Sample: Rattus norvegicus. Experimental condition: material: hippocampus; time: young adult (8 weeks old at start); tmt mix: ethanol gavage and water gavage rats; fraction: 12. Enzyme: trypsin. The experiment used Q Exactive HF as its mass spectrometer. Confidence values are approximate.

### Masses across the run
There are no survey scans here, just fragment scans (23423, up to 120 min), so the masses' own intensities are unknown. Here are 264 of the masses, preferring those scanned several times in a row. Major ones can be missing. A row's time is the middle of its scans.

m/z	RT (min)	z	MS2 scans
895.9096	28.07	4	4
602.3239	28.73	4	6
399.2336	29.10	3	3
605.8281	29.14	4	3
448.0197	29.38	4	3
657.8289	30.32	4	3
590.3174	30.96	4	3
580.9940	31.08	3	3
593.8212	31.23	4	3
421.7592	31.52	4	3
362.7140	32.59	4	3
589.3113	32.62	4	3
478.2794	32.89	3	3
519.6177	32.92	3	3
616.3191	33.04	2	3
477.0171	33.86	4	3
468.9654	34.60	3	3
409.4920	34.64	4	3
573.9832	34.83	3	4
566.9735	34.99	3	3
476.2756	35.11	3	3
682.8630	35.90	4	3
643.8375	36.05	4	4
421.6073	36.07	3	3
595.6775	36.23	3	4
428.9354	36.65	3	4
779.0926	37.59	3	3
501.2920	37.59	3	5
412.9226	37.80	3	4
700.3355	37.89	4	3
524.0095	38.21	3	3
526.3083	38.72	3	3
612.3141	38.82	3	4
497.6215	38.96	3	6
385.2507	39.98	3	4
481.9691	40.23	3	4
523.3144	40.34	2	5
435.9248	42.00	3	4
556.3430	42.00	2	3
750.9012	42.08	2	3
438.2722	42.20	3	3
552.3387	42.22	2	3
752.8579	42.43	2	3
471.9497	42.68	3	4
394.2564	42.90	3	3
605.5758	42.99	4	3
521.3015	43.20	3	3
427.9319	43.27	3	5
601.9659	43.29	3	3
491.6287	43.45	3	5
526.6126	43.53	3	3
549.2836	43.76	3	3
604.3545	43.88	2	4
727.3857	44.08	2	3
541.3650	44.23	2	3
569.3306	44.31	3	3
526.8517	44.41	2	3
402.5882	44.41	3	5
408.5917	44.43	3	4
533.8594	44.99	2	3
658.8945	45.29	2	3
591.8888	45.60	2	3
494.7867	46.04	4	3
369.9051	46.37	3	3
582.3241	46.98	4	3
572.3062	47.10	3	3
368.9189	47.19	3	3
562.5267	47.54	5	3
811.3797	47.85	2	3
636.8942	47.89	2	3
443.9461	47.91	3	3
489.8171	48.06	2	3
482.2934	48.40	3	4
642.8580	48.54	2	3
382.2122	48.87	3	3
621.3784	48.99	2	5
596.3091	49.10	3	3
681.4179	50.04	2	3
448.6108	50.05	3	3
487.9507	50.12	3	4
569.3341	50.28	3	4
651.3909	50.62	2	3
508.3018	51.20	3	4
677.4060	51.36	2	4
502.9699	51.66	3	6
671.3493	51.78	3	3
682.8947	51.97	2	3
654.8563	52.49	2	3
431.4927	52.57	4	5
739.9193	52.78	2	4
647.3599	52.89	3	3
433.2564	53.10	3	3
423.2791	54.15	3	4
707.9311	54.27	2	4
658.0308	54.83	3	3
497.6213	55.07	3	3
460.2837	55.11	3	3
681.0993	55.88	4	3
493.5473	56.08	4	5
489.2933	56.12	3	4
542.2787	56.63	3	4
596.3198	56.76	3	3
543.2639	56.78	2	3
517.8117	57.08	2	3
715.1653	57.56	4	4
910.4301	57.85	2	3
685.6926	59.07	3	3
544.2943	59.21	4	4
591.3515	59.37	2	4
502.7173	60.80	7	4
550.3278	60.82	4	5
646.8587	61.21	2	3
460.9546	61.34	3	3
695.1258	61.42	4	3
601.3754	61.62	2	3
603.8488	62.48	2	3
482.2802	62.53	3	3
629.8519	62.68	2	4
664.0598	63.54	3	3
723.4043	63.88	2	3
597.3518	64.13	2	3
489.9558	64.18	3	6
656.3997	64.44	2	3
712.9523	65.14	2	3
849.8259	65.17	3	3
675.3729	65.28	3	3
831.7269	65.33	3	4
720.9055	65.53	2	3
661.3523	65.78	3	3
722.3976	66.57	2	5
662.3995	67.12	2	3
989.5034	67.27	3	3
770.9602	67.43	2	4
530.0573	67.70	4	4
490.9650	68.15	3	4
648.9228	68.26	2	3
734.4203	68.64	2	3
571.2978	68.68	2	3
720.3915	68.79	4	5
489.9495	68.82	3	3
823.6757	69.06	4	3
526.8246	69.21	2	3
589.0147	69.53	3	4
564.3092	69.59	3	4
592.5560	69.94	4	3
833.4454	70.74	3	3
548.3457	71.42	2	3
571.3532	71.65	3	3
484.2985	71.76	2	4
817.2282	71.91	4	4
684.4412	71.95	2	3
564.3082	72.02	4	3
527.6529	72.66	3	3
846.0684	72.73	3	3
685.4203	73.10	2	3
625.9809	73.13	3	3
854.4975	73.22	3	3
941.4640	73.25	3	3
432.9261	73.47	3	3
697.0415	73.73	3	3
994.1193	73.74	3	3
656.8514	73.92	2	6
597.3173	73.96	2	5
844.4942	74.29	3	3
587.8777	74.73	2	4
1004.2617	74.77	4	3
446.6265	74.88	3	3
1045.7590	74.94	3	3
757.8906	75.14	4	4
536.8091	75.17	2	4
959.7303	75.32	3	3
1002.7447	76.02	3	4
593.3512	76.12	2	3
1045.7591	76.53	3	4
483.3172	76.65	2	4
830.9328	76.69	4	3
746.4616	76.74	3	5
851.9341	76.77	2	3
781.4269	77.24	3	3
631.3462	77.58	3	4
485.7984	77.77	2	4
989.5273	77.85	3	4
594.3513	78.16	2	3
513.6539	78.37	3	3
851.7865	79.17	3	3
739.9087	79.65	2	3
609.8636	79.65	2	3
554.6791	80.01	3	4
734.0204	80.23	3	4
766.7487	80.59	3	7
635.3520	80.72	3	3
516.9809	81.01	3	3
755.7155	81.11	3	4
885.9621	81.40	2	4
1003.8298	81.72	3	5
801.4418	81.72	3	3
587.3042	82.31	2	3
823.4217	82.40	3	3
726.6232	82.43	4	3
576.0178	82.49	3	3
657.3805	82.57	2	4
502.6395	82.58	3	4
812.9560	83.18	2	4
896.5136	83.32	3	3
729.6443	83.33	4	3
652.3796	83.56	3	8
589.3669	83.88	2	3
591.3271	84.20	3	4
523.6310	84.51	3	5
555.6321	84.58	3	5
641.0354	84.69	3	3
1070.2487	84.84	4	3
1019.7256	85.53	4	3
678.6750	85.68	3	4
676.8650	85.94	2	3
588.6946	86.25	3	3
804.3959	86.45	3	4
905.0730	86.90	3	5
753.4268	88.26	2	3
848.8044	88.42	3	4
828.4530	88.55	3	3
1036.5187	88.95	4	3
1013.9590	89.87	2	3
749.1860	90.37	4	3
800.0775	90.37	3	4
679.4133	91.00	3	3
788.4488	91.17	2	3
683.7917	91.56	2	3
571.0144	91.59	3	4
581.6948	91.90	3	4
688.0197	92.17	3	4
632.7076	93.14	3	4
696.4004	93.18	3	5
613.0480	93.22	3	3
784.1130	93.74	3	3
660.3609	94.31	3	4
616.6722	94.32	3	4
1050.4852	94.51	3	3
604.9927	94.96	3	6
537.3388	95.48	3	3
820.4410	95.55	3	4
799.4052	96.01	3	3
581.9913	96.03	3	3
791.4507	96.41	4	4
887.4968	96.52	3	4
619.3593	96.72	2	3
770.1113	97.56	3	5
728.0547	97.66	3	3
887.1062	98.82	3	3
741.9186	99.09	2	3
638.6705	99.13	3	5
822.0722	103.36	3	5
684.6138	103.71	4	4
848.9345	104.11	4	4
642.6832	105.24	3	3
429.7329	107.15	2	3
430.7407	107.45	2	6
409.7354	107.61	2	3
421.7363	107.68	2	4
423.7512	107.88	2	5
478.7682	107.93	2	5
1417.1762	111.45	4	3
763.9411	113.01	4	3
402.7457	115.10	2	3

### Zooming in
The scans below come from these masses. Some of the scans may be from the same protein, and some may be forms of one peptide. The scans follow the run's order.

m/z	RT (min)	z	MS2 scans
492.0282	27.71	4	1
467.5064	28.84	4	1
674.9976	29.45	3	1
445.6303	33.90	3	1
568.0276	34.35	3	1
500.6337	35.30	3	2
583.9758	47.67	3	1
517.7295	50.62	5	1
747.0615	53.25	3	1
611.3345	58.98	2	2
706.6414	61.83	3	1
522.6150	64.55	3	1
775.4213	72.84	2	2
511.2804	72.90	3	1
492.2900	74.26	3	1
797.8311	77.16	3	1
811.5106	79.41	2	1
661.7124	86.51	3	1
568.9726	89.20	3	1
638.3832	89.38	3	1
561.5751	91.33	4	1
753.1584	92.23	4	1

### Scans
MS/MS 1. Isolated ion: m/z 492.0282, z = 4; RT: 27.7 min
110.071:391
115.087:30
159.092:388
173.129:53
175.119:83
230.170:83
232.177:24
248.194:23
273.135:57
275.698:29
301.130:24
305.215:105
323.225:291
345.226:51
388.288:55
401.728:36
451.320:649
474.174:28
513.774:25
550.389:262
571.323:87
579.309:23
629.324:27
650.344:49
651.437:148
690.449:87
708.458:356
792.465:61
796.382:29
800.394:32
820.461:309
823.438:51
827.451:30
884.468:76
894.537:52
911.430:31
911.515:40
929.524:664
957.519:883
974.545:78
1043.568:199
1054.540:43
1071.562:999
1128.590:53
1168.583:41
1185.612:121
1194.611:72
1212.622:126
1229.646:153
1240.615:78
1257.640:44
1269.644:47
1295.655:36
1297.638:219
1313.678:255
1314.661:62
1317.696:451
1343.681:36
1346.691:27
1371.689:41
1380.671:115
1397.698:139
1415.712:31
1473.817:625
Best match: [TMTpro]-R[Methyl]GGSGSHNWGTVK[TMTpro] - 80%
From: SERPINE1 mRNA-binding protein 1 (Serbp1, Q6AXS5), if the peptide is right
Fragment assignments: 110.071 is immonium H; 159.092 is immonium W; 273.135 is internal-NW-CO; 275.698 is y2++; 301.130 is internal-NW; 305.215 is intact tag; 401.728 is b6-H2O++; 451.320 is y1+; 550.389 is y2+; 629.324 is b9++; 651.437 is y3+; 690.449 is y4-H2O+; 708.458 is y4+; 792.465 is a6+; 820.461 is b6+; 894.537 is y5+; 929.524 is a7+; 957.519 is b7+; 1043.568 is a8+; 1054.540 is b8-NH3+; 1071.562 is b8+; 1229.646 is a9+; 1240.615 is b9-NH3+; 1257.640 is b9+; 1297.638 is b10-NH3+; 1314.661 is b10+; 1397.698 is b11-H2O+; 1415.712 is b11+

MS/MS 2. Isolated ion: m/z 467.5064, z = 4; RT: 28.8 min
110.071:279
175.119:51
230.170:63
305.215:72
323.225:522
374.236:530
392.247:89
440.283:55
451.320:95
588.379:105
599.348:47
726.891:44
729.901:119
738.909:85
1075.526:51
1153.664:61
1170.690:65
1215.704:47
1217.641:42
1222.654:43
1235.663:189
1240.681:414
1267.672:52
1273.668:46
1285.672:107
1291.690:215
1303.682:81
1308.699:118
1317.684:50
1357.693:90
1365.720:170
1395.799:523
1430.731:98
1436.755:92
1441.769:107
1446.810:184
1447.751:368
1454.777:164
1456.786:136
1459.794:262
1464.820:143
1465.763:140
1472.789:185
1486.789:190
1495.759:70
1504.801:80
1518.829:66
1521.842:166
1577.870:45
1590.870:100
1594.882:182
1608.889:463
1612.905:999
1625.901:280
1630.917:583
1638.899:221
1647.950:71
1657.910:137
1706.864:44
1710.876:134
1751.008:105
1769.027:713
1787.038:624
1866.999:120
Best match: unassigned

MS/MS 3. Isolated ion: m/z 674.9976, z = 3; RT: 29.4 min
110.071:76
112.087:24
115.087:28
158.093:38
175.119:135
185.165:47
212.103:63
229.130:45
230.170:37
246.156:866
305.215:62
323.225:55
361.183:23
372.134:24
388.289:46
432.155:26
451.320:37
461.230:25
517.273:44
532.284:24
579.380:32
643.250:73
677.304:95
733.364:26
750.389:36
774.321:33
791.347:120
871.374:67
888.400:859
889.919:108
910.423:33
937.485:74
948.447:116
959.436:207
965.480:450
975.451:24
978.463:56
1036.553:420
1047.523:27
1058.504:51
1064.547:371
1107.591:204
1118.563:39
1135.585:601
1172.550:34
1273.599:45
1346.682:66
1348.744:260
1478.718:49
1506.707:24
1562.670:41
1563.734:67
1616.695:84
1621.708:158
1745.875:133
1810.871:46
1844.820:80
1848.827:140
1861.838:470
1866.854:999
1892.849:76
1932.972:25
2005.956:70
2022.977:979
Best match: [TMTpro]-RC[Carbamidomethyl]ETNVAPNC[Carbamidomethyl]GVDAR - 99%
From: Protein kinase C epsilon type (Prkce, P09216)
Fragment assignments: 112.087 is immonium R-NH3; 158.093 is y1-NH3+; 175.119 is y1+; 212.103 is internal-PN; 229.130 is y2-NH3+; 246.156 is y2+; 305.215 is intact tag; 361.183 is y3+; 372.134 is internal-PNC[Carbamidomethyl]; 432.155 is internal-C[Carbamidomethyl]GVD; 517.273 is y5+; 643.250 is internal-PNC[Carbamidomethyl]GVD; 677.304 is y6+; 733.364 is b3-NH3+; 750.389 is b3+; 774.321 is y7-NH3+; 791.347 is y7+; 871.374 is y8-NH3+; 888.400 is y8+; 937.485 is a5+; 948.447 is b5-NH3+; 959.436 is y9+; 965.480 is b5+; 1036.553 is a6+; 1047.523 is b6-NH3+; 1058.504 is y10+; 1064.547 is b6+; 1107.591 is a7+; 1118.563 is b7-NH3+; 1135.585 is b7+; 1172.550 is y11+; 1273.599 is y12+; 1346.682 is b9+; 1478.718 is a10+; 1506.707 is b10+; 1562.670 is y14+; 1563.734 is b11+; 2022.977 is precursor+

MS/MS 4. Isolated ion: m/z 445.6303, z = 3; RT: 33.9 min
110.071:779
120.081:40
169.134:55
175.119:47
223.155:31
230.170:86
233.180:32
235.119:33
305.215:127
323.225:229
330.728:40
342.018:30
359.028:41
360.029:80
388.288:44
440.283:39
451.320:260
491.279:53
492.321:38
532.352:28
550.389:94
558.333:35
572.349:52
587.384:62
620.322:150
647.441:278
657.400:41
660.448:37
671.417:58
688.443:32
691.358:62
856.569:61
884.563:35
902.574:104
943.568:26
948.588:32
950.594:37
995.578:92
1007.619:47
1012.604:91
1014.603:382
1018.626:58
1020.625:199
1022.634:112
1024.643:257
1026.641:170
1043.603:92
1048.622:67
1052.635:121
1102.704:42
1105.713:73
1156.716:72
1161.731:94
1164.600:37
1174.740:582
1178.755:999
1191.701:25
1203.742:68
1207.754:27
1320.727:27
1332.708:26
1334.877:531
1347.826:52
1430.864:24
Best match: [TMTpro]-ARGVVPK[TMTpro] - 75%; alternatively [TMTpro]-ARGVPVK[TMTpro] - 10%
Two adjacent residues could be the other way round.
From: BCL2-associated agonist of cell death (Bad, A0A8L2UKI4), if the peptide is right
Fragment assignments (top candidate): 305.215 is intact tag; 451.320 is y1+; 532.352 is b2+; 572.349 is b3-NH3+; 647.441 is y3+; 660.448 is a4+; 671.417 is b4-NH3+; 688.443 is b4+; 856.569 is a6+; 884.563 is b6+; 1334.877 is precursor+

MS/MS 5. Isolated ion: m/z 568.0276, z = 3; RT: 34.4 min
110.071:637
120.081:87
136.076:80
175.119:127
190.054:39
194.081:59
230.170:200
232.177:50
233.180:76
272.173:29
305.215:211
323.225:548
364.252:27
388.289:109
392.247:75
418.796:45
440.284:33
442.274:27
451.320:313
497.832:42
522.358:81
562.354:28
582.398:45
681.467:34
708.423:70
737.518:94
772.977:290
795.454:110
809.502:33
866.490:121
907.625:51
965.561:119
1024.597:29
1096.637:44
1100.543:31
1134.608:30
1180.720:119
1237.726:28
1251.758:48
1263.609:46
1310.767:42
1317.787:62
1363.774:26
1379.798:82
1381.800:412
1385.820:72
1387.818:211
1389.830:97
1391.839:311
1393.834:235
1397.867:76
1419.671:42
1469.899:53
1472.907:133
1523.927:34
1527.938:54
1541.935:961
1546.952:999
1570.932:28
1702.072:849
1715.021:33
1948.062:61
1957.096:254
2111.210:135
Best match: [TMTpro]-K[TMTpro]VASGEAK[TMTpro] - 90%
From: Histone H1.5 (H1-5, D3ZBN0)
Fragment assignments: 305.215 is intact tag; 418.796 is b2++; 451.320 is y1+; 497.832 is b4++; 522.358 is y2+; 562.354 is precursor-NH3+++; 708.423 is y4+; 737.518 is b1+; 795.454 is y5+; 866.490 is y6+; 907.625 is b3+; 965.561 is y7+; 1180.720 is b6+; 1251.758 is b7+; 1702.072 is precursor+

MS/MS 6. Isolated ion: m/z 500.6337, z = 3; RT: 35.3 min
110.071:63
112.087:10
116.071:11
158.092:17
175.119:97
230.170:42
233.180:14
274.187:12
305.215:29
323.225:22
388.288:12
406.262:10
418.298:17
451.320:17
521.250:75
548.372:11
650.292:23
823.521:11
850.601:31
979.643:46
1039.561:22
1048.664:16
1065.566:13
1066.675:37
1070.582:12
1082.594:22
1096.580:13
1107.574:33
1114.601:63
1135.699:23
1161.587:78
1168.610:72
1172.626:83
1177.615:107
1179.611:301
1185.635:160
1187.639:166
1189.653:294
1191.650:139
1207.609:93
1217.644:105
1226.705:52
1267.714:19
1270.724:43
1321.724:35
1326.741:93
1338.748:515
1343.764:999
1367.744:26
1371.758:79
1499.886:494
Best match: [TMTpro]-LK[TMTpro]ESC[Carbamidomethyl]VR - 90%
From: RCG36369, isoform CRA_b (rCG_36369, A6IQ98)
Fragment assignments: 112.087 is immonium R-NH3; 158.092 is y1-NH3+; 175.119 is y1+; 274.187 is y2+; 305.215 is intact tag; 418.298 is b1+; 521.250 is y4+; 650.292 is y5+; 850.601 is b2+; 979.643 is b3+; 1048.664 is b4-H2O+; 1065.566 is y6-NH3+; 1066.675 is b4+; 1082.594 is y6+; 1226.705 is b5+; 1499.886 is precursor+

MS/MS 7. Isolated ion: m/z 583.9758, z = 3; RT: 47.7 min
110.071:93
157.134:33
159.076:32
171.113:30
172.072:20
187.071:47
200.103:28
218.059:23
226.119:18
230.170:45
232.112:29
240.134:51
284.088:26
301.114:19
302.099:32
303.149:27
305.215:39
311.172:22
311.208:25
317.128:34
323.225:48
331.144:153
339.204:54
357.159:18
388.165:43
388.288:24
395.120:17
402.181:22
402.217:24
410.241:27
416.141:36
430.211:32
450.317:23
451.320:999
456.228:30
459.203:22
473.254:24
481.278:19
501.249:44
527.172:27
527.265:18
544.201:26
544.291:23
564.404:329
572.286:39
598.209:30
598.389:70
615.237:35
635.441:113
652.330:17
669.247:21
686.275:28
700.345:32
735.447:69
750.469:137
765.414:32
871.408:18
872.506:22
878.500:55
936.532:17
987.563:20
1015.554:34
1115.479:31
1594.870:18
Best match: LGC[Carbamidomethyl]VAAQNGEDAIK[TMTpro] - 99%
From: Protein kinase C epsilon type (Prkce, P09216)
Fragment assignments: 159.076 is internal-GE-CO; 171.113 is b2+; 172.072 is internal-NG; 187.071 is internal-GE; 200.103 is internal-AQ; 218.059 is internal-GC[Carbamidomethyl]; 284.088 is internal-GED-H2O; 301.114 is internal-NGE; 302.099 is internal-GED; 303.149 is a3+; 305.215 is intact tag; 317.128 is internal-GC[Carbamidomethyl]V; 331.144 is b3+; 388.165 is internal-GC[Carbamidomethyl]VA; 402.181 is internal-C[Carbamidomethyl]VAA; 402.217 is a4+; 416.141 is internal-NGED; 430.211 is b4+; 451.320 is y1+; 473.254 is a5+; 501.249 is b5+; 544.291 is a6+; 564.404 is y2+; 572.286 is b6+; 635.441 is y3+; 700.345 is b7+; 750.469 is y4+; 871.408 is b9+; 936.532 is y6+; 1115.479 is b11+

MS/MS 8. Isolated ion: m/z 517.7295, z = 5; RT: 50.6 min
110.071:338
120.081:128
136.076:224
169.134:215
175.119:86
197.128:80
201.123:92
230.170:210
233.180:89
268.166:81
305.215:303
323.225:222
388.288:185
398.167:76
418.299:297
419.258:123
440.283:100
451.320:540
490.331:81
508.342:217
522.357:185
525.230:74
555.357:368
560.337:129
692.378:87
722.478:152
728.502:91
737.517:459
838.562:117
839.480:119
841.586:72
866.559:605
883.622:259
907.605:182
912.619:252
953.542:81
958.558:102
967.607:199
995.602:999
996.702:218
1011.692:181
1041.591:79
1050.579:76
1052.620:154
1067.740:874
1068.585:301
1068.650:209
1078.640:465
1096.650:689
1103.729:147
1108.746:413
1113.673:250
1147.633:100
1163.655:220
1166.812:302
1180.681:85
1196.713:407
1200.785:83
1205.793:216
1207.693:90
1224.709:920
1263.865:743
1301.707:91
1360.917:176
Best match: [TMTpro]-K[TMTpro]EETQPPVALK[TMTpro]K[TMTpro] - 99%
From: SERPINE1 mRNA-binding protein 1 (Serbp1, Q6AXS5)
Fragment assignments: 169.134 is internal-PV-CO; 197.128 is internal-PV; 268.166 is internal-PVA; 305.215 is intact tag; 451.320 is y1+; 737.517 is b1+; 838.562 is a2+; 866.559 is b2+; 883.622 is y2+; 967.607 is a3+; 995.602 is b3+; 996.702 is y3+; 1067.740 is y4+; 1068.650 is a4+; 1078.640 is b4-H2O+; 1096.650 is b4+; 1166.812 is y5+; 1196.713 is a5+; 1224.709 is b5+; 1263.865 is y6+; 1360.917 is y7+

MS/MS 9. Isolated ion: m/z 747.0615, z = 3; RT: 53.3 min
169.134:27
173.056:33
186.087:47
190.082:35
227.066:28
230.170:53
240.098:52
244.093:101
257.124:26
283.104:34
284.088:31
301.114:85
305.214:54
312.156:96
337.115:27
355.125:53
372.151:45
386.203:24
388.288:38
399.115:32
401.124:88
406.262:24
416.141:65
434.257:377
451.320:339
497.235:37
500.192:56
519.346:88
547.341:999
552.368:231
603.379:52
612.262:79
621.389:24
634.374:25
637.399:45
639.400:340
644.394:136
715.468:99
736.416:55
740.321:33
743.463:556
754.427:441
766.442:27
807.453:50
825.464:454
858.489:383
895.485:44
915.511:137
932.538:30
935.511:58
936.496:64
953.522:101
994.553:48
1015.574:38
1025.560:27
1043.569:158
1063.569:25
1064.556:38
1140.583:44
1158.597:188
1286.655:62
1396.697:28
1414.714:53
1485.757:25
Best match: [TMTpro]-EIPVDGQDQQADSTK[TMTpro] - 99%
From: RAS protein activator like 2 (Rasal2, A0A8I6ABU3)
Fragment assignments: 173.056 is internal-DG; 186.087 is internal-GQ; 244.093 is internal-QD; 257.124 is internal-QQ; 301.114 is internal-DGQ; 305.214 is intact tag; 312.156 is internal-PVD; 372.151 is internal-QDQ; 406.262 is a1+; 416.141 is internal-DGQD; 434.257 is b1+; 451.320 is y1+; 497.235 is internal-PVDGQ; 519.346 is a2+; 547.341 is b2+; 552.368 is y2+; 612.262 is internal-PVDGQD; 621.389 is y3-H2O+; 639.400 is y3+; 644.394 is b3+; 715.468 is a4+; 736.416 is y4-H2O+; 743.463 is b4+; 754.427 is y4+; 807.453 is y5-H2O+; 825.464 is y5+; 858.489 is b5+; 915.511 is b6+; 935.511 is y6-H2O+; 936.496 is y6-NH3+; 953.522 is y6+; 1015.574 is a7+; 1025.560 is b7-H2O+; 1043.569 is b7+; 1063.569 is y7-H2O+; 1064.556 is y7-NH3+; 1140.583 is b8-H2O+; 1158.597 is b8+; 1286.655 is b9+; 1396.697 is b10-H2O+; 1414.714 is b10+; 1485.757 is b11+

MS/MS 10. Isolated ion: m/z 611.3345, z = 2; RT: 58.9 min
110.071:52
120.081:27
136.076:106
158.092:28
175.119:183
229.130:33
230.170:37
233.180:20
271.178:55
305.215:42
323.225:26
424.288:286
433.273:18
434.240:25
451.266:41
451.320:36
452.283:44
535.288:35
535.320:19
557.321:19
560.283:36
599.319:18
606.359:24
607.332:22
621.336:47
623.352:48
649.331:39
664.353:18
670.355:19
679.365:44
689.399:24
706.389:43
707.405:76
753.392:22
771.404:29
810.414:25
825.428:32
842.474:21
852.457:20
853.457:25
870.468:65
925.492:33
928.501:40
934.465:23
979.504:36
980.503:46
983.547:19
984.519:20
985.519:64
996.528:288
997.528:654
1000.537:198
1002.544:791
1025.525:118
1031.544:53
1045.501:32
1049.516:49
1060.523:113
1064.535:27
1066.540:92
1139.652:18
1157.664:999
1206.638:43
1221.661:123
Best match: [TMTpro]-FM[Oxidation]ATYLR - 99%
From: Protein kinase C epsilon type (Prkce, P09216) (or a close relative)
Fragment assignments: 120.081 is immonium F; 136.076 is immonium Y; 158.092 is y1-NH3+; 175.119 is y1+; 271.178 is y2-NH3+; 305.215 is intact tag; 424.288 is a1+; 434.240 is y3-NH3+; 451.266 is y3+; 452.283 is b1+; 535.288 is y4-NH3+; 535.320 is b2-CH4SO+; 599.319 is b2+; 606.359 is b3-CH4SO+; 623.352 is y5+; 670.355 is b3+; 706.389 is y6-CH4SO+; 707.405 is b4-CH4SO+; 753.392 is b4-H2O+; 771.404 is b4+; 870.468 is b5-CH4SO+; 934.465 is b5+; 983.547 is b6-CH4SO+; 1221.661 is precursor+

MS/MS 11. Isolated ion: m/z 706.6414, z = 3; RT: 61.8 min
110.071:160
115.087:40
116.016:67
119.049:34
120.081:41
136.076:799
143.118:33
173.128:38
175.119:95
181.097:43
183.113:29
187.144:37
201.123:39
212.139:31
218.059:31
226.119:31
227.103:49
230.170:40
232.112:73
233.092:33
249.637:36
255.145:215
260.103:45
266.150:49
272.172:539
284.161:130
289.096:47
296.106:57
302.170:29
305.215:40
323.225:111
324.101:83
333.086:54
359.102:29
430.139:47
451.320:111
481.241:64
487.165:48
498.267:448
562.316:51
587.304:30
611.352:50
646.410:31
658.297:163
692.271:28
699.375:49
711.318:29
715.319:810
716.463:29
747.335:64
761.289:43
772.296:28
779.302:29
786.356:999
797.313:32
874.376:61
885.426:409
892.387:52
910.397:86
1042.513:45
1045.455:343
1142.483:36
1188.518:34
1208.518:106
Best match: ISTLGDC[Carbamidomethyl]YYC[Carbamidomethyl]VAGC[Carbamidomethyl]PEPR - 99%
From: Adenylate cyclase type 9 (Adcy9, M0R5U4)
Fragment assignments: 136.076 is immonium Y; 173.128 is a2+; 175.119 is y1+; 183.113 is b2-H2O+; 201.123 is b2+; 218.059 is internal-GC[Carbamidomethyl]; 227.103 is internal-PE; 249.637 is y4++; 255.145 is y2-NH3+; 272.172 is y2+; 284.161 is b3-H2O+; 289.096 is internal-AGC[Carbamidomethyl]; 296.106 is internal-C[Carbamidomethyl]Y-CO; 302.170 is b3+; 324.101 is internal-C[Carbamidomethyl]Y; 333.086 is internal-GDC[Carbamidomethyl]; 481.241 is y4-NH3+; 487.165 is internal-C[Carbamidomethyl]YY; 498.267 is y4+; 587.304 is b6+; 658.297 is y5+; 715.319 is y6+; 747.335 is b7+; 786.356 is y7+; 885.426 is y8+; 892.387 is b8-H2O+; 910.397 is b8+; 1045.455 is y9+; 1208.518 is y10+

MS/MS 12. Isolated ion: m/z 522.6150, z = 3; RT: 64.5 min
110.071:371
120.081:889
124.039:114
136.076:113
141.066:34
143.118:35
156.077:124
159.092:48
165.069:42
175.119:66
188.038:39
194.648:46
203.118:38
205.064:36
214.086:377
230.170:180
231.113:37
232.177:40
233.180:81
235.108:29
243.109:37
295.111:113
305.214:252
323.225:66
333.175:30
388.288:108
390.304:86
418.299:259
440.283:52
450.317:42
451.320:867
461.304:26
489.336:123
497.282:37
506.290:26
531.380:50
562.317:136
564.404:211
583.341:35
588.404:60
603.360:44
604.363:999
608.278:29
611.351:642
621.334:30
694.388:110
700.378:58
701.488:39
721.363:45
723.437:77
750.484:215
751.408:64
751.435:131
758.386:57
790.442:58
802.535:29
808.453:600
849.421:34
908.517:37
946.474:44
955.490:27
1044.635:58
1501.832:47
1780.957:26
Best match: [TMTpro]-IADFGM[Oxidation]C[Carbamidomethyl]K[TMTpro] - 50%; alternatively [TMTpro]-LADFGM[Oxidation]C[Carbamidomethyl]K[TMTpro] - 50%
These differ only by I and L, which have the same mass.
From: Protein kinase C epsilon type (Prkce, P09216) (or a close relative)
Fragment assignments (top candidate): 120.081 is immonium F; 205.064 is internal-GM[Oxidation]; 305.214 is intact tag; 390.304 is a1+; 418.299 is b1+; 451.320 is y1+; 489.336 is b2+; 604.363 is b3+; 611.351 is y2+; 694.388 is y3-CH4SO+; 723.437 is a4+; 751.408 is y4-CH4SO+; 751.435 is b4+; 758.386 is y3+; 790.442 is b5-H2O+; 808.453 is b5+; 955.490 is b6+

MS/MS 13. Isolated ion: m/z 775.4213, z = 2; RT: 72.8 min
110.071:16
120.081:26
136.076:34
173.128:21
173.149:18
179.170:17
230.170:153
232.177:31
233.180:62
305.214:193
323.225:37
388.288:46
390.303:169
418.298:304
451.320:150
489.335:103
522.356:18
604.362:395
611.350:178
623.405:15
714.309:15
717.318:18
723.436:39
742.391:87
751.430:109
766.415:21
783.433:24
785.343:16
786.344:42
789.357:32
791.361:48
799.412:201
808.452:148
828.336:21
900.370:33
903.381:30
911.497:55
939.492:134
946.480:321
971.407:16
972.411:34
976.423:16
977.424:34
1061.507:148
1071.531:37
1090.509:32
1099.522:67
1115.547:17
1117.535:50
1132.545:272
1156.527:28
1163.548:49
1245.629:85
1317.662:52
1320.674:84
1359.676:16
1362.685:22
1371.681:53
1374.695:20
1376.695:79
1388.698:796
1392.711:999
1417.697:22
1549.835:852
Best match: [TMTpro]-IADFGMC[Carbamidomethyl]K[TMTpro] - 50%; alternatively [TMTpro]-LADFGMC[Carbamidomethyl]K[TMTpro] - 50%
These differ only by I and L, which have the same mass.
From: Protein kinase C epsilon type (Prkce, P09216) (or a close relative)
Fragment assignments (top candidate): 120.081 is immonium F; 305.214 is intact tag; 390.303 is a1+; 418.298 is b1+; 451.320 is y1+; 489.335 is b2+; 604.362 is b3+; 611.350 is y2+; 723.436 is a4+; 742.391 is y3+; 751.430 is b4+; 766.415 is precursor-H2O++; 799.412 is y4+; 808.452 is b5+; 911.497 is a6+; 939.492 is b6+; 946.480 is y5+; 1061.507 is y6+; 1071.531 is a7+; 1099.522 is b7+; 1132.545 is y7+; 1549.835 is precursor+

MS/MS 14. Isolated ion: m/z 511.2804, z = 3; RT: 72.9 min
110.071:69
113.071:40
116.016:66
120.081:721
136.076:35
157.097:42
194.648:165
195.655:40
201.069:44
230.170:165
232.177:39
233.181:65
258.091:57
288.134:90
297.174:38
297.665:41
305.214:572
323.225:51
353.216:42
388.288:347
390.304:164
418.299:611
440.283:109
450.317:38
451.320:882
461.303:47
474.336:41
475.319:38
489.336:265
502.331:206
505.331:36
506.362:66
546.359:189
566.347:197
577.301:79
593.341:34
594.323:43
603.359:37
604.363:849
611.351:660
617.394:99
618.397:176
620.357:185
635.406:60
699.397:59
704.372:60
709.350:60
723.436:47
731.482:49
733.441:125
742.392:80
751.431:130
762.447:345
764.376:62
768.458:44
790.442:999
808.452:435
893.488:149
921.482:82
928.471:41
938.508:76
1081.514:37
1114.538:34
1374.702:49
Best match: not identified

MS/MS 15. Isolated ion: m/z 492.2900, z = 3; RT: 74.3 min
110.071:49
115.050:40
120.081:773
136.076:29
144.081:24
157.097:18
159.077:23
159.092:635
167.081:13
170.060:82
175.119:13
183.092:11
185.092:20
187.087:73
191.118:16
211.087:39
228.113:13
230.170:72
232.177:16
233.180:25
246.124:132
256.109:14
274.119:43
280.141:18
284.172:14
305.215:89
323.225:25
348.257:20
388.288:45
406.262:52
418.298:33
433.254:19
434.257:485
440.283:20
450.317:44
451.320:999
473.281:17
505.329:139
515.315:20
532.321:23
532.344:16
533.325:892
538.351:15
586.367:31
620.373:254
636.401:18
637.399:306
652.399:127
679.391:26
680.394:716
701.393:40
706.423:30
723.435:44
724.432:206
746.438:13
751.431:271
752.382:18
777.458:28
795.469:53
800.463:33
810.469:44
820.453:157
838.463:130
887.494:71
Best match: [TMTpro]-EVFASWK[TMTpro] - 99%
From: RAS protein activator like 2 (Rasal2, A0A8I6ABU3)
Fragment assignments: 120.081 is immonium F; 159.077 is internal-AS; 159.092 is immonium W; 246.124 is internal-SW-CO; 256.109 is internal-SW-H2O; 274.119 is internal-SW; 305.215 is intact tag; 406.262 is a1+; 434.257 is b1+; 451.320 is y1+; 505.329 is a2+; 515.315 is b2-H2O+; 533.325 is b2+; 620.373 is y2-NH3+; 637.399 is y2+; 652.399 is a3+; 680.394 is b3+; 706.423 is y3-H2O+; 723.435 is a4+; 724.432 is y3+; 751.431 is b4+; 777.458 is y4-H2O+; 795.469 is y4+; 810.469 is a5+; 820.453 is b5-H2O+; 838.463 is b5+

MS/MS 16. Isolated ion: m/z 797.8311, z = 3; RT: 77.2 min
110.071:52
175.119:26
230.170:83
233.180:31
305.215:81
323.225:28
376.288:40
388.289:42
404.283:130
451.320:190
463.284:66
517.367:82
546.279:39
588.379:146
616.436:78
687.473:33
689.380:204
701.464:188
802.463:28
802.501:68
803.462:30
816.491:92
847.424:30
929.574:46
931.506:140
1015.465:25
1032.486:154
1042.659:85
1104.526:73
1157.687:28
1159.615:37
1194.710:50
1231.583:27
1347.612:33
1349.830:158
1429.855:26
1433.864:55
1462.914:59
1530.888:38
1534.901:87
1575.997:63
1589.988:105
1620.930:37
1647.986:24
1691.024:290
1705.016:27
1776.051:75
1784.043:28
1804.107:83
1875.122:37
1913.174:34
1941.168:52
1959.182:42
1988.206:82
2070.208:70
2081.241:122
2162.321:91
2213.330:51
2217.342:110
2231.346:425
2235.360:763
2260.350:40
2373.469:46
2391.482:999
Best match: [TMTpro]-VLVADK[TMTpro]DLLDLHK[TMTpro] - 99%
From: Fibroblast growth factor (Acidic) intracellular binding protein, isoform CRA_d (Fibp, A6HZ60)
Fragment assignments: 110.071 is immonium H; 305.215 is intact tag; 376.288 is a1+; 404.283 is b1+; 451.320 is y1+; 517.367 is b2+; 588.379 is y2+; 616.436 is b3+; 687.473 is b4+; 701.464 is y3+; 802.501 is b5+; 816.491 is y4+; 929.574 is y5+; 1042.659 is y6+; 1157.687 is y7+; 1349.830 is b7+; 1462.914 is b8+; 1575.997 is b9+; 1589.988 is y8+; 1691.024 is b10+; 1705.016 is y9+; 1776.051 is y10+; 1804.107 is b11+; 1875.122 is y11+; 1913.174 is a12+; 1941.168 is b12+; 1988.206 is y12+; 2391.482 is precursor+

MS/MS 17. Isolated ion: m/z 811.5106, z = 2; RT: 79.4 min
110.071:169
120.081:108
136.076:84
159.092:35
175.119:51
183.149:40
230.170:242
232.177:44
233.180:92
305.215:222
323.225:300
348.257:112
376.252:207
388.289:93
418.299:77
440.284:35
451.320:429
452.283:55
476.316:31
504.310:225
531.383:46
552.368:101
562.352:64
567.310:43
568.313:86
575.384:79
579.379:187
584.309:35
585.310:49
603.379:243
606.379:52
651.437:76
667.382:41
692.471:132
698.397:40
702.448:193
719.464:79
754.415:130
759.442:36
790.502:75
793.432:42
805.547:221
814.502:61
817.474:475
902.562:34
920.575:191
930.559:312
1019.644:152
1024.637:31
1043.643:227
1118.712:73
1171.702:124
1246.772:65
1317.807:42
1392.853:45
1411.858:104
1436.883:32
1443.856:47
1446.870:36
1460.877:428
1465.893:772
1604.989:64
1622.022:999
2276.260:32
Best match: [TMTpro]-AQVVDLLQK[TMTpro] - 99%
From: Golgin B1 (Golgb1, G3V6A8)
Fragment assignments: 305.215 is intact tag; 348.257 is a1+; 376.252 is b1+; 451.320 is y1+; 476.316 is a2+; 504.310 is b2+; 562.352 is y2-NH3+; 575.384 is a3+; 579.379 is y2+; 603.379 is b3+; 702.448 is b4+; 805.547 is y4+; 817.474 is b5+; 902.562 is y5-H2O+; 920.575 is y5+; 930.559 is b6+; 1019.644 is y6+; 1043.643 is b7+; 1118.712 is y7+; 1171.702 is b8+; 1246.772 is y8+; 1622.022 is precursor+

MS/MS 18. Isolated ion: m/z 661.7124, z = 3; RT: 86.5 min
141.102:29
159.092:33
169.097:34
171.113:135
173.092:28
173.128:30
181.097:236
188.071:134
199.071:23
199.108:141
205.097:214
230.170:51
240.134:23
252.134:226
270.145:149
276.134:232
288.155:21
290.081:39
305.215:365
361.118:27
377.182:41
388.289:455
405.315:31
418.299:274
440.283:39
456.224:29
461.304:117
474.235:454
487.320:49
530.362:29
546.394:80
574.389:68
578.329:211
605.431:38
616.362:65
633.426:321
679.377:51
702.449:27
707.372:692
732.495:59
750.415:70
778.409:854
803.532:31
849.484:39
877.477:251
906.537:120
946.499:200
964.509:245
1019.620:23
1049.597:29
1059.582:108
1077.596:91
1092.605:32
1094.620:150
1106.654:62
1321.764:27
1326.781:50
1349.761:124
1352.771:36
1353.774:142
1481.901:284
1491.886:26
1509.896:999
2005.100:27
Best match: [TMTpro]-IC[Carbamidomethyl]EAVSLK[TMTpro]PTAW - 99%
From: Protein kinase C epsilon type (Prkce, P09216)
Fragment assignments: 159.092 is immonium W; 171.113 is internal-AV; 173.092 is internal-TA; 181.097 is internal-PT-H2O; 199.108 is internal-PT; 205.097 is y1+; 252.134 is internal-PTA-H2O; 270.145 is internal-PTA; 276.134 is y2+; 290.081 is internal-C[Carbamidomethyl]E; 305.215 is intact tag; 361.118 is internal-C[Carbamidomethyl]EA; 377.182 is y3+; 418.299 is b1+; 456.224 is y4-H2O+; 474.235 is y4+; 530.362 is internal-K[TMTpro]P; 546.394 is internal-LK[TMTpro]; 578.329 is b2+; 633.426 is internal-SLK[TMTpro]; 679.377 is a3+; 702.449 is internal-K[TMTpro]PTA; 707.372 is b3+; 732.495 is internal-VSLK[TMTpro]; 750.415 is a4+; 778.409 is b4+; 849.484 is a5+; 877.477 is b5+; 906.537 is y5+; 946.499 is b6-H2O+; 964.509 is b6+; 1019.620 is y6+; 1049.597 is a7+; 1059.582 is b7-H2O+; 1077.596 is b7+; 1106.654 is y7+; 1481.901 is a8+; 1491.886 is b8-H2O+; 1509.896 is b8+

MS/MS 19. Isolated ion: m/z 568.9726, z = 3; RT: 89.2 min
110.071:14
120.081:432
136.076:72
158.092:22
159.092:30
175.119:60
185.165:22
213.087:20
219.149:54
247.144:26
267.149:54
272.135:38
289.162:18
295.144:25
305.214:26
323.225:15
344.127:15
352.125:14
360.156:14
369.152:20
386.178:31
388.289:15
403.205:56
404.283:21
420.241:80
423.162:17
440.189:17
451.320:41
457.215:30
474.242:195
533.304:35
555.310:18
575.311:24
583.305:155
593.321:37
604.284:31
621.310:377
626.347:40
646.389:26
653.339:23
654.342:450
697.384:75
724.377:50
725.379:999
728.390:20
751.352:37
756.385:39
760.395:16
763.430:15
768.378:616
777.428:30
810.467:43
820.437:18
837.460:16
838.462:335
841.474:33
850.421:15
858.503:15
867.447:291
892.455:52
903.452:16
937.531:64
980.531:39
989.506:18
Best match: [TMTpro]-DYAAIVFFANNR - 99%
From: Fibroblast growth factor (Acidic) intracellular binding protein, isoform CRA_d (Fibp, A6HZ60)
Fragment assignments: 120.081 is immonium F; 136.076 is immonium Y; 158.092 is y1-NH3+; 175.119 is y1+; 219.149 is internal-VF-CO; 247.144 is internal-VF; 267.149 is internal-FF-CO; 272.135 is y2-NH3+; 289.162 is y2+; 295.144 is internal-FF; 305.214 is intact tag; 386.178 is y3-NH3+; 403.205 is y3+; 420.241 is b1+; 457.215 is y4-NH3+; 474.242 is y4+; 555.310 is a2+; 583.305 is b2+; 604.284 is y5-NH3+; 621.310 is y5+; 626.347 is a3+; 654.342 is b3+; 697.384 is a4+; 725.379 is b4+; 751.352 is y6-NH3+; 768.378 is y6+; 810.467 is a5+; 838.462 is b5+; 850.421 is y7-NH3+; 867.447 is y7+; 937.531 is b6+; 980.531 is y8+

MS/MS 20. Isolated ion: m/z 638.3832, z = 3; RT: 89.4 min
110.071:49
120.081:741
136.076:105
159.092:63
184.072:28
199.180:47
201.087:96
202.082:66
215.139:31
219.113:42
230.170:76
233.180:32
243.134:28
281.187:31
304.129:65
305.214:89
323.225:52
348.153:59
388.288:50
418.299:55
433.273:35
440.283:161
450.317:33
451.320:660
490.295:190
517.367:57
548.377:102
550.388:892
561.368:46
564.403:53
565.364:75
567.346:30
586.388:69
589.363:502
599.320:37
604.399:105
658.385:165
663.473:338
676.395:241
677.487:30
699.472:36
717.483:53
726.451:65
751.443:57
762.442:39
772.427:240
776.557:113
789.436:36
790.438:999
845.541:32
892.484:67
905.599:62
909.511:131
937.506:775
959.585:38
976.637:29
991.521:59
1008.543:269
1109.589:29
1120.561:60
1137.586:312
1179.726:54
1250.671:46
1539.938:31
Best match: [TMTpro]-GAGVSNFAELIVK[TMTpro] - 99%
From: protein-tyrosine-phosphatase (Ptpru, F1MAG7)
Fragment assignments: 120.081 is immonium F; 184.072 is internal-SN-H2O; 201.087 is internal-AE; 202.082 is internal-SN; 215.139 is internal-EL-CO; 219.113 is internal-FA; 243.134 is internal-EL; 305.214 is intact tag; 348.153 is internal-FAE; 433.273 is b2+; 451.320 is y1+; 490.295 is b3+; 550.388 is y2+; 561.368 is a4+; 589.363 is b4+; 658.385 is b5-H2O+; 663.473 is y3+; 676.395 is b5+; 762.442 is a6+; 772.427 is b6-H2O+; 776.557 is y4+; 790.438 is b6+; 905.599 is y5+; 909.511 is a7+; 937.506 is b7+; 976.637 is y6+; 991.521 is b8-NH3+; 1008.543 is b8+; 1109.589 is a9+; 1120.561 is b9-NH3+; 1137.586 is b9+; 1250.671 is b10+

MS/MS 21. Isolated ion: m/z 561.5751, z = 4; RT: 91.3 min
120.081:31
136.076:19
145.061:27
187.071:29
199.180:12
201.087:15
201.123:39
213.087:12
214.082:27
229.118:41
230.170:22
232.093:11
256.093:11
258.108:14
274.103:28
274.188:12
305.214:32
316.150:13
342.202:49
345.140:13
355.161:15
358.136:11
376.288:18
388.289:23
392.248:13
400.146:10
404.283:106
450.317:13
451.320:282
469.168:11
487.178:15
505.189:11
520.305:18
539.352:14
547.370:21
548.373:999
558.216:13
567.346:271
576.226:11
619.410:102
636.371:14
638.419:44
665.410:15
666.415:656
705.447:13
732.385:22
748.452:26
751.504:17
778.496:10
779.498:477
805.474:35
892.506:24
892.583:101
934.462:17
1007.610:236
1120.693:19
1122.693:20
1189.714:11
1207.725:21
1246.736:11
Best match: [TMTpro]-VYVIIDLSGSSGEAPK[TMTpro] - 99%
From: Protein kinase C epsilon type (Prkce, P09216)
Fragment assignments: 136.076 is immonium Y; 145.061 is internal-SG; 187.071 is internal-GE; 201.087 is internal-EA; 201.123 is internal-LS; 214.082 is internal-SGS-H2O; 229.118 is internal-ID; 232.093 is internal-SGS; 256.093 is internal-SGE-H2O; 258.108 is internal-GEA; 274.103 is internal-SGE; 305.214 is intact tag; 316.150 is internal-DLS; 342.202 is internal-IID; 345.140 is internal-SGEA; 355.161 is internal-GEAP; 376.288 is a1+; 404.283 is b1+; 451.320 is y1+; 539.352 is a2+; 548.373 is y2+; 567.346 is b2+; 619.410 is y3+; 638.419 is a3+; 666.415 is b3+; 748.452 is y4+; 751.504 is a4+; 779.498 is b4+; 805.474 is y5+; 892.506 is y6+; 892.583 is b5+; 1007.610 is b6+; 1120.693 is b7+; 1189.714 is b8-H2O+; 1207.725 is b8+; 1246.736 is b9-H2O+

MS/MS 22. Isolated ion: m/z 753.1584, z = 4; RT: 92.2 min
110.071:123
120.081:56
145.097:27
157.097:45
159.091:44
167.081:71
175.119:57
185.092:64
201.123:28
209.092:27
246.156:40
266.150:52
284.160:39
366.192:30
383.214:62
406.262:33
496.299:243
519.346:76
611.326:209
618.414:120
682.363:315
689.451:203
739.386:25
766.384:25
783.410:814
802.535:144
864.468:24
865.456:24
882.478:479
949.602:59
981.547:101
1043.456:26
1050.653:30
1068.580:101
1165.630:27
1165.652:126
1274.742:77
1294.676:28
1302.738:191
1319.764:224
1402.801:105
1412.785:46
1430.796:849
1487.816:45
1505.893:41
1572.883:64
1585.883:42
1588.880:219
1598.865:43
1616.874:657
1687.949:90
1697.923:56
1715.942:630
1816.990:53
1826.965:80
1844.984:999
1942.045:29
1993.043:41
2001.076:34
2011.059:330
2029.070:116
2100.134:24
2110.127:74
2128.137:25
Best match: [TMTpro]-TLVALFTDHQWVEPSVVTADLHAR - 99%
From: Neuroligin-3 (Nlgn3, Q62889)
Fragment assignments: 110.071 is immonium H; 120.081 is immonium F; 157.097 is internal-PS-CO; 159.091 is immonium W; 167.081 is internal-PS-H2O; 175.119 is y1+; 185.092 is internal-PS; 201.123 is internal-VT; 246.156 is y2+; 266.150 is internal-PSV-H2O; 284.160 is internal-PSV; 366.192 is y3-NH3+; 383.214 is y3+; 406.262 is b1+; 496.299 is y4+; 519.346 is b2+; 611.326 is y5+; 618.414 is b3+; 682.363 is y6+; 689.451 is b4+; 766.384 is y7-NH3+; 783.410 is y7+; 802.535 is b5+; 864.468 is y8-H2O+; 865.456 is y8-NH3+; 882.478 is y8+; 949.602 is b6+; 981.547 is y9+; 1050.653 is b7+; 1068.580 is y10+; 1165.630 is y11+; 1274.742 is a9+; 1294.676 is y12+; 1302.738 is b9+; 1402.801 is a10+; 1412.785 is b10-H2O+; 1430.796 is b10+; 1588.880 is a11+; 1598.865 is b11-H2O+; 1616.874 is b11+; 1687.949 is a12+; 1697.923 is b12-H2O+; 1715.942 is b12+; 1816.990 is a13+; 1826.965 is b13-H2O+; 1844.984 is b13+; 1942.045 is b14+; 2001.076 is a15+; 2011.059 is b15-H2O+; 2029.070 is b15+; 2100.134 is a16+; 2110.127 is b16-H2O+; 2128.137 is b16+

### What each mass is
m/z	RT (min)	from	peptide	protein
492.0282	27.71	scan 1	[TMTpro]-R[Methyl]GGSGSHNWGTVK[TMTpro] (uncertain)	Serbp1, if the peptide is right
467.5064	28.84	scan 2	not assigned	-
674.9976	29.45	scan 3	[TMTpro]-RC[Carbamidomethyl]ETNVAPNC[Carbamidomethyl]GVDAR	Prkce
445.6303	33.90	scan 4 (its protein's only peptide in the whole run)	[TMTpro]-ARGVVPK[TMTpro] (uncertain)	Bad, if the peptide is right (rests on one peptide)
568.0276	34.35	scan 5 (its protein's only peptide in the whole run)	[TMTpro]-K[TMTpro]VASGEAK[TMTpro]	H1-5 (rests on one peptide)
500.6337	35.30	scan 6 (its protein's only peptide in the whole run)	[TMTpro]-LK[TMTpro]ESC[Carbamidomethyl]VR	RCG36369, isoform CRA_b (A6IQ98) (rests on one peptide)
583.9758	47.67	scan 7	LGC[Carbamidomethyl]VAAQNGEDAIK[TMTpro]	Prkce
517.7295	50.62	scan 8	[TMTpro]-K[TMTpro]EETQPPVALK[TMTpro]K[TMTpro]	Serbp1
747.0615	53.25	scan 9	[TMTpro]-EIPVDGQDQQADSTK[TMTpro]	Rasal2
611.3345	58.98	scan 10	[TMTpro]-FM[Oxidation]ATYLR	Prkce (or a close relative)
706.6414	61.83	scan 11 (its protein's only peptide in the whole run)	ISTLGDC[Carbamidomethyl]YYC[Carbamidomethyl]VAGC[Carbamidomethyl]PEPR	Adcy9 (rests on one peptide)
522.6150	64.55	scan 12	[TMTpro]-IADFGM[Oxidation]C[Carbamidomethyl]K[TMTpro] (I or L uncertain)	Prkce (or a close relative)
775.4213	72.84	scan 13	[TMTpro]-IADFGMC[Carbamidomethyl]K[TMTpro] (I or L uncertain)	Prkce (or a close relative)
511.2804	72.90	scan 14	not assigned	-
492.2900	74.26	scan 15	[TMTpro]-EVFASWK[TMTpro]	Rasal2
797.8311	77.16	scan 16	[TMTpro]-VLVADK[TMTpro]DLLDLHK[TMTpro]	Fibp
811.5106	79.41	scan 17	[TMTpro]-AQVVDLLQK[TMTpro]	Golgb1
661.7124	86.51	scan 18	[TMTpro]-IC[Carbamidomethyl]EAVSLK[TMTpro]PTAW	Prkce
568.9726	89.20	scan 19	[TMTpro]-DYAAIVFFANNR	Fibp
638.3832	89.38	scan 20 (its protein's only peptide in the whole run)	[TMTpro]-GAGVSNFAELIVK[TMTpro]	Ptpru (rests on one peptide)
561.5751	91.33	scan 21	[TMTpro]-VYVIIDLSGSSGEAPK[TMTpro]	Prkce
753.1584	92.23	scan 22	[TMTpro]-TLVALFTDHQWVEPSVVTADLHAR	Nlgn3

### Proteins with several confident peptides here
- Scans 3, 7, 10, 12, 13, 18 and 21: 6 peptides of Protein kinase C epsilon type (Prkce, P09216). These scans cover residues 12-23, 125-140, 172-178, 283-297, 548-555 and 650-663 of its 737 residues. 2 of the peptides could also come from a close relative.
- Scans 9 and 15: 2 peptides of RAS protein activator like 2 (Rasal2, A0A8I6ABU3). These scans cover residues 110-124 and 598-604 of its 1332 residues.
- Scans 16 and 19: 2 peptides of Fibroblast growth factor (Acidic) intracellular binding protein, isoform CRA_d (Fibp, A6HZ60). These scans cover residues 172-183 and 246-258 of its 364 residues.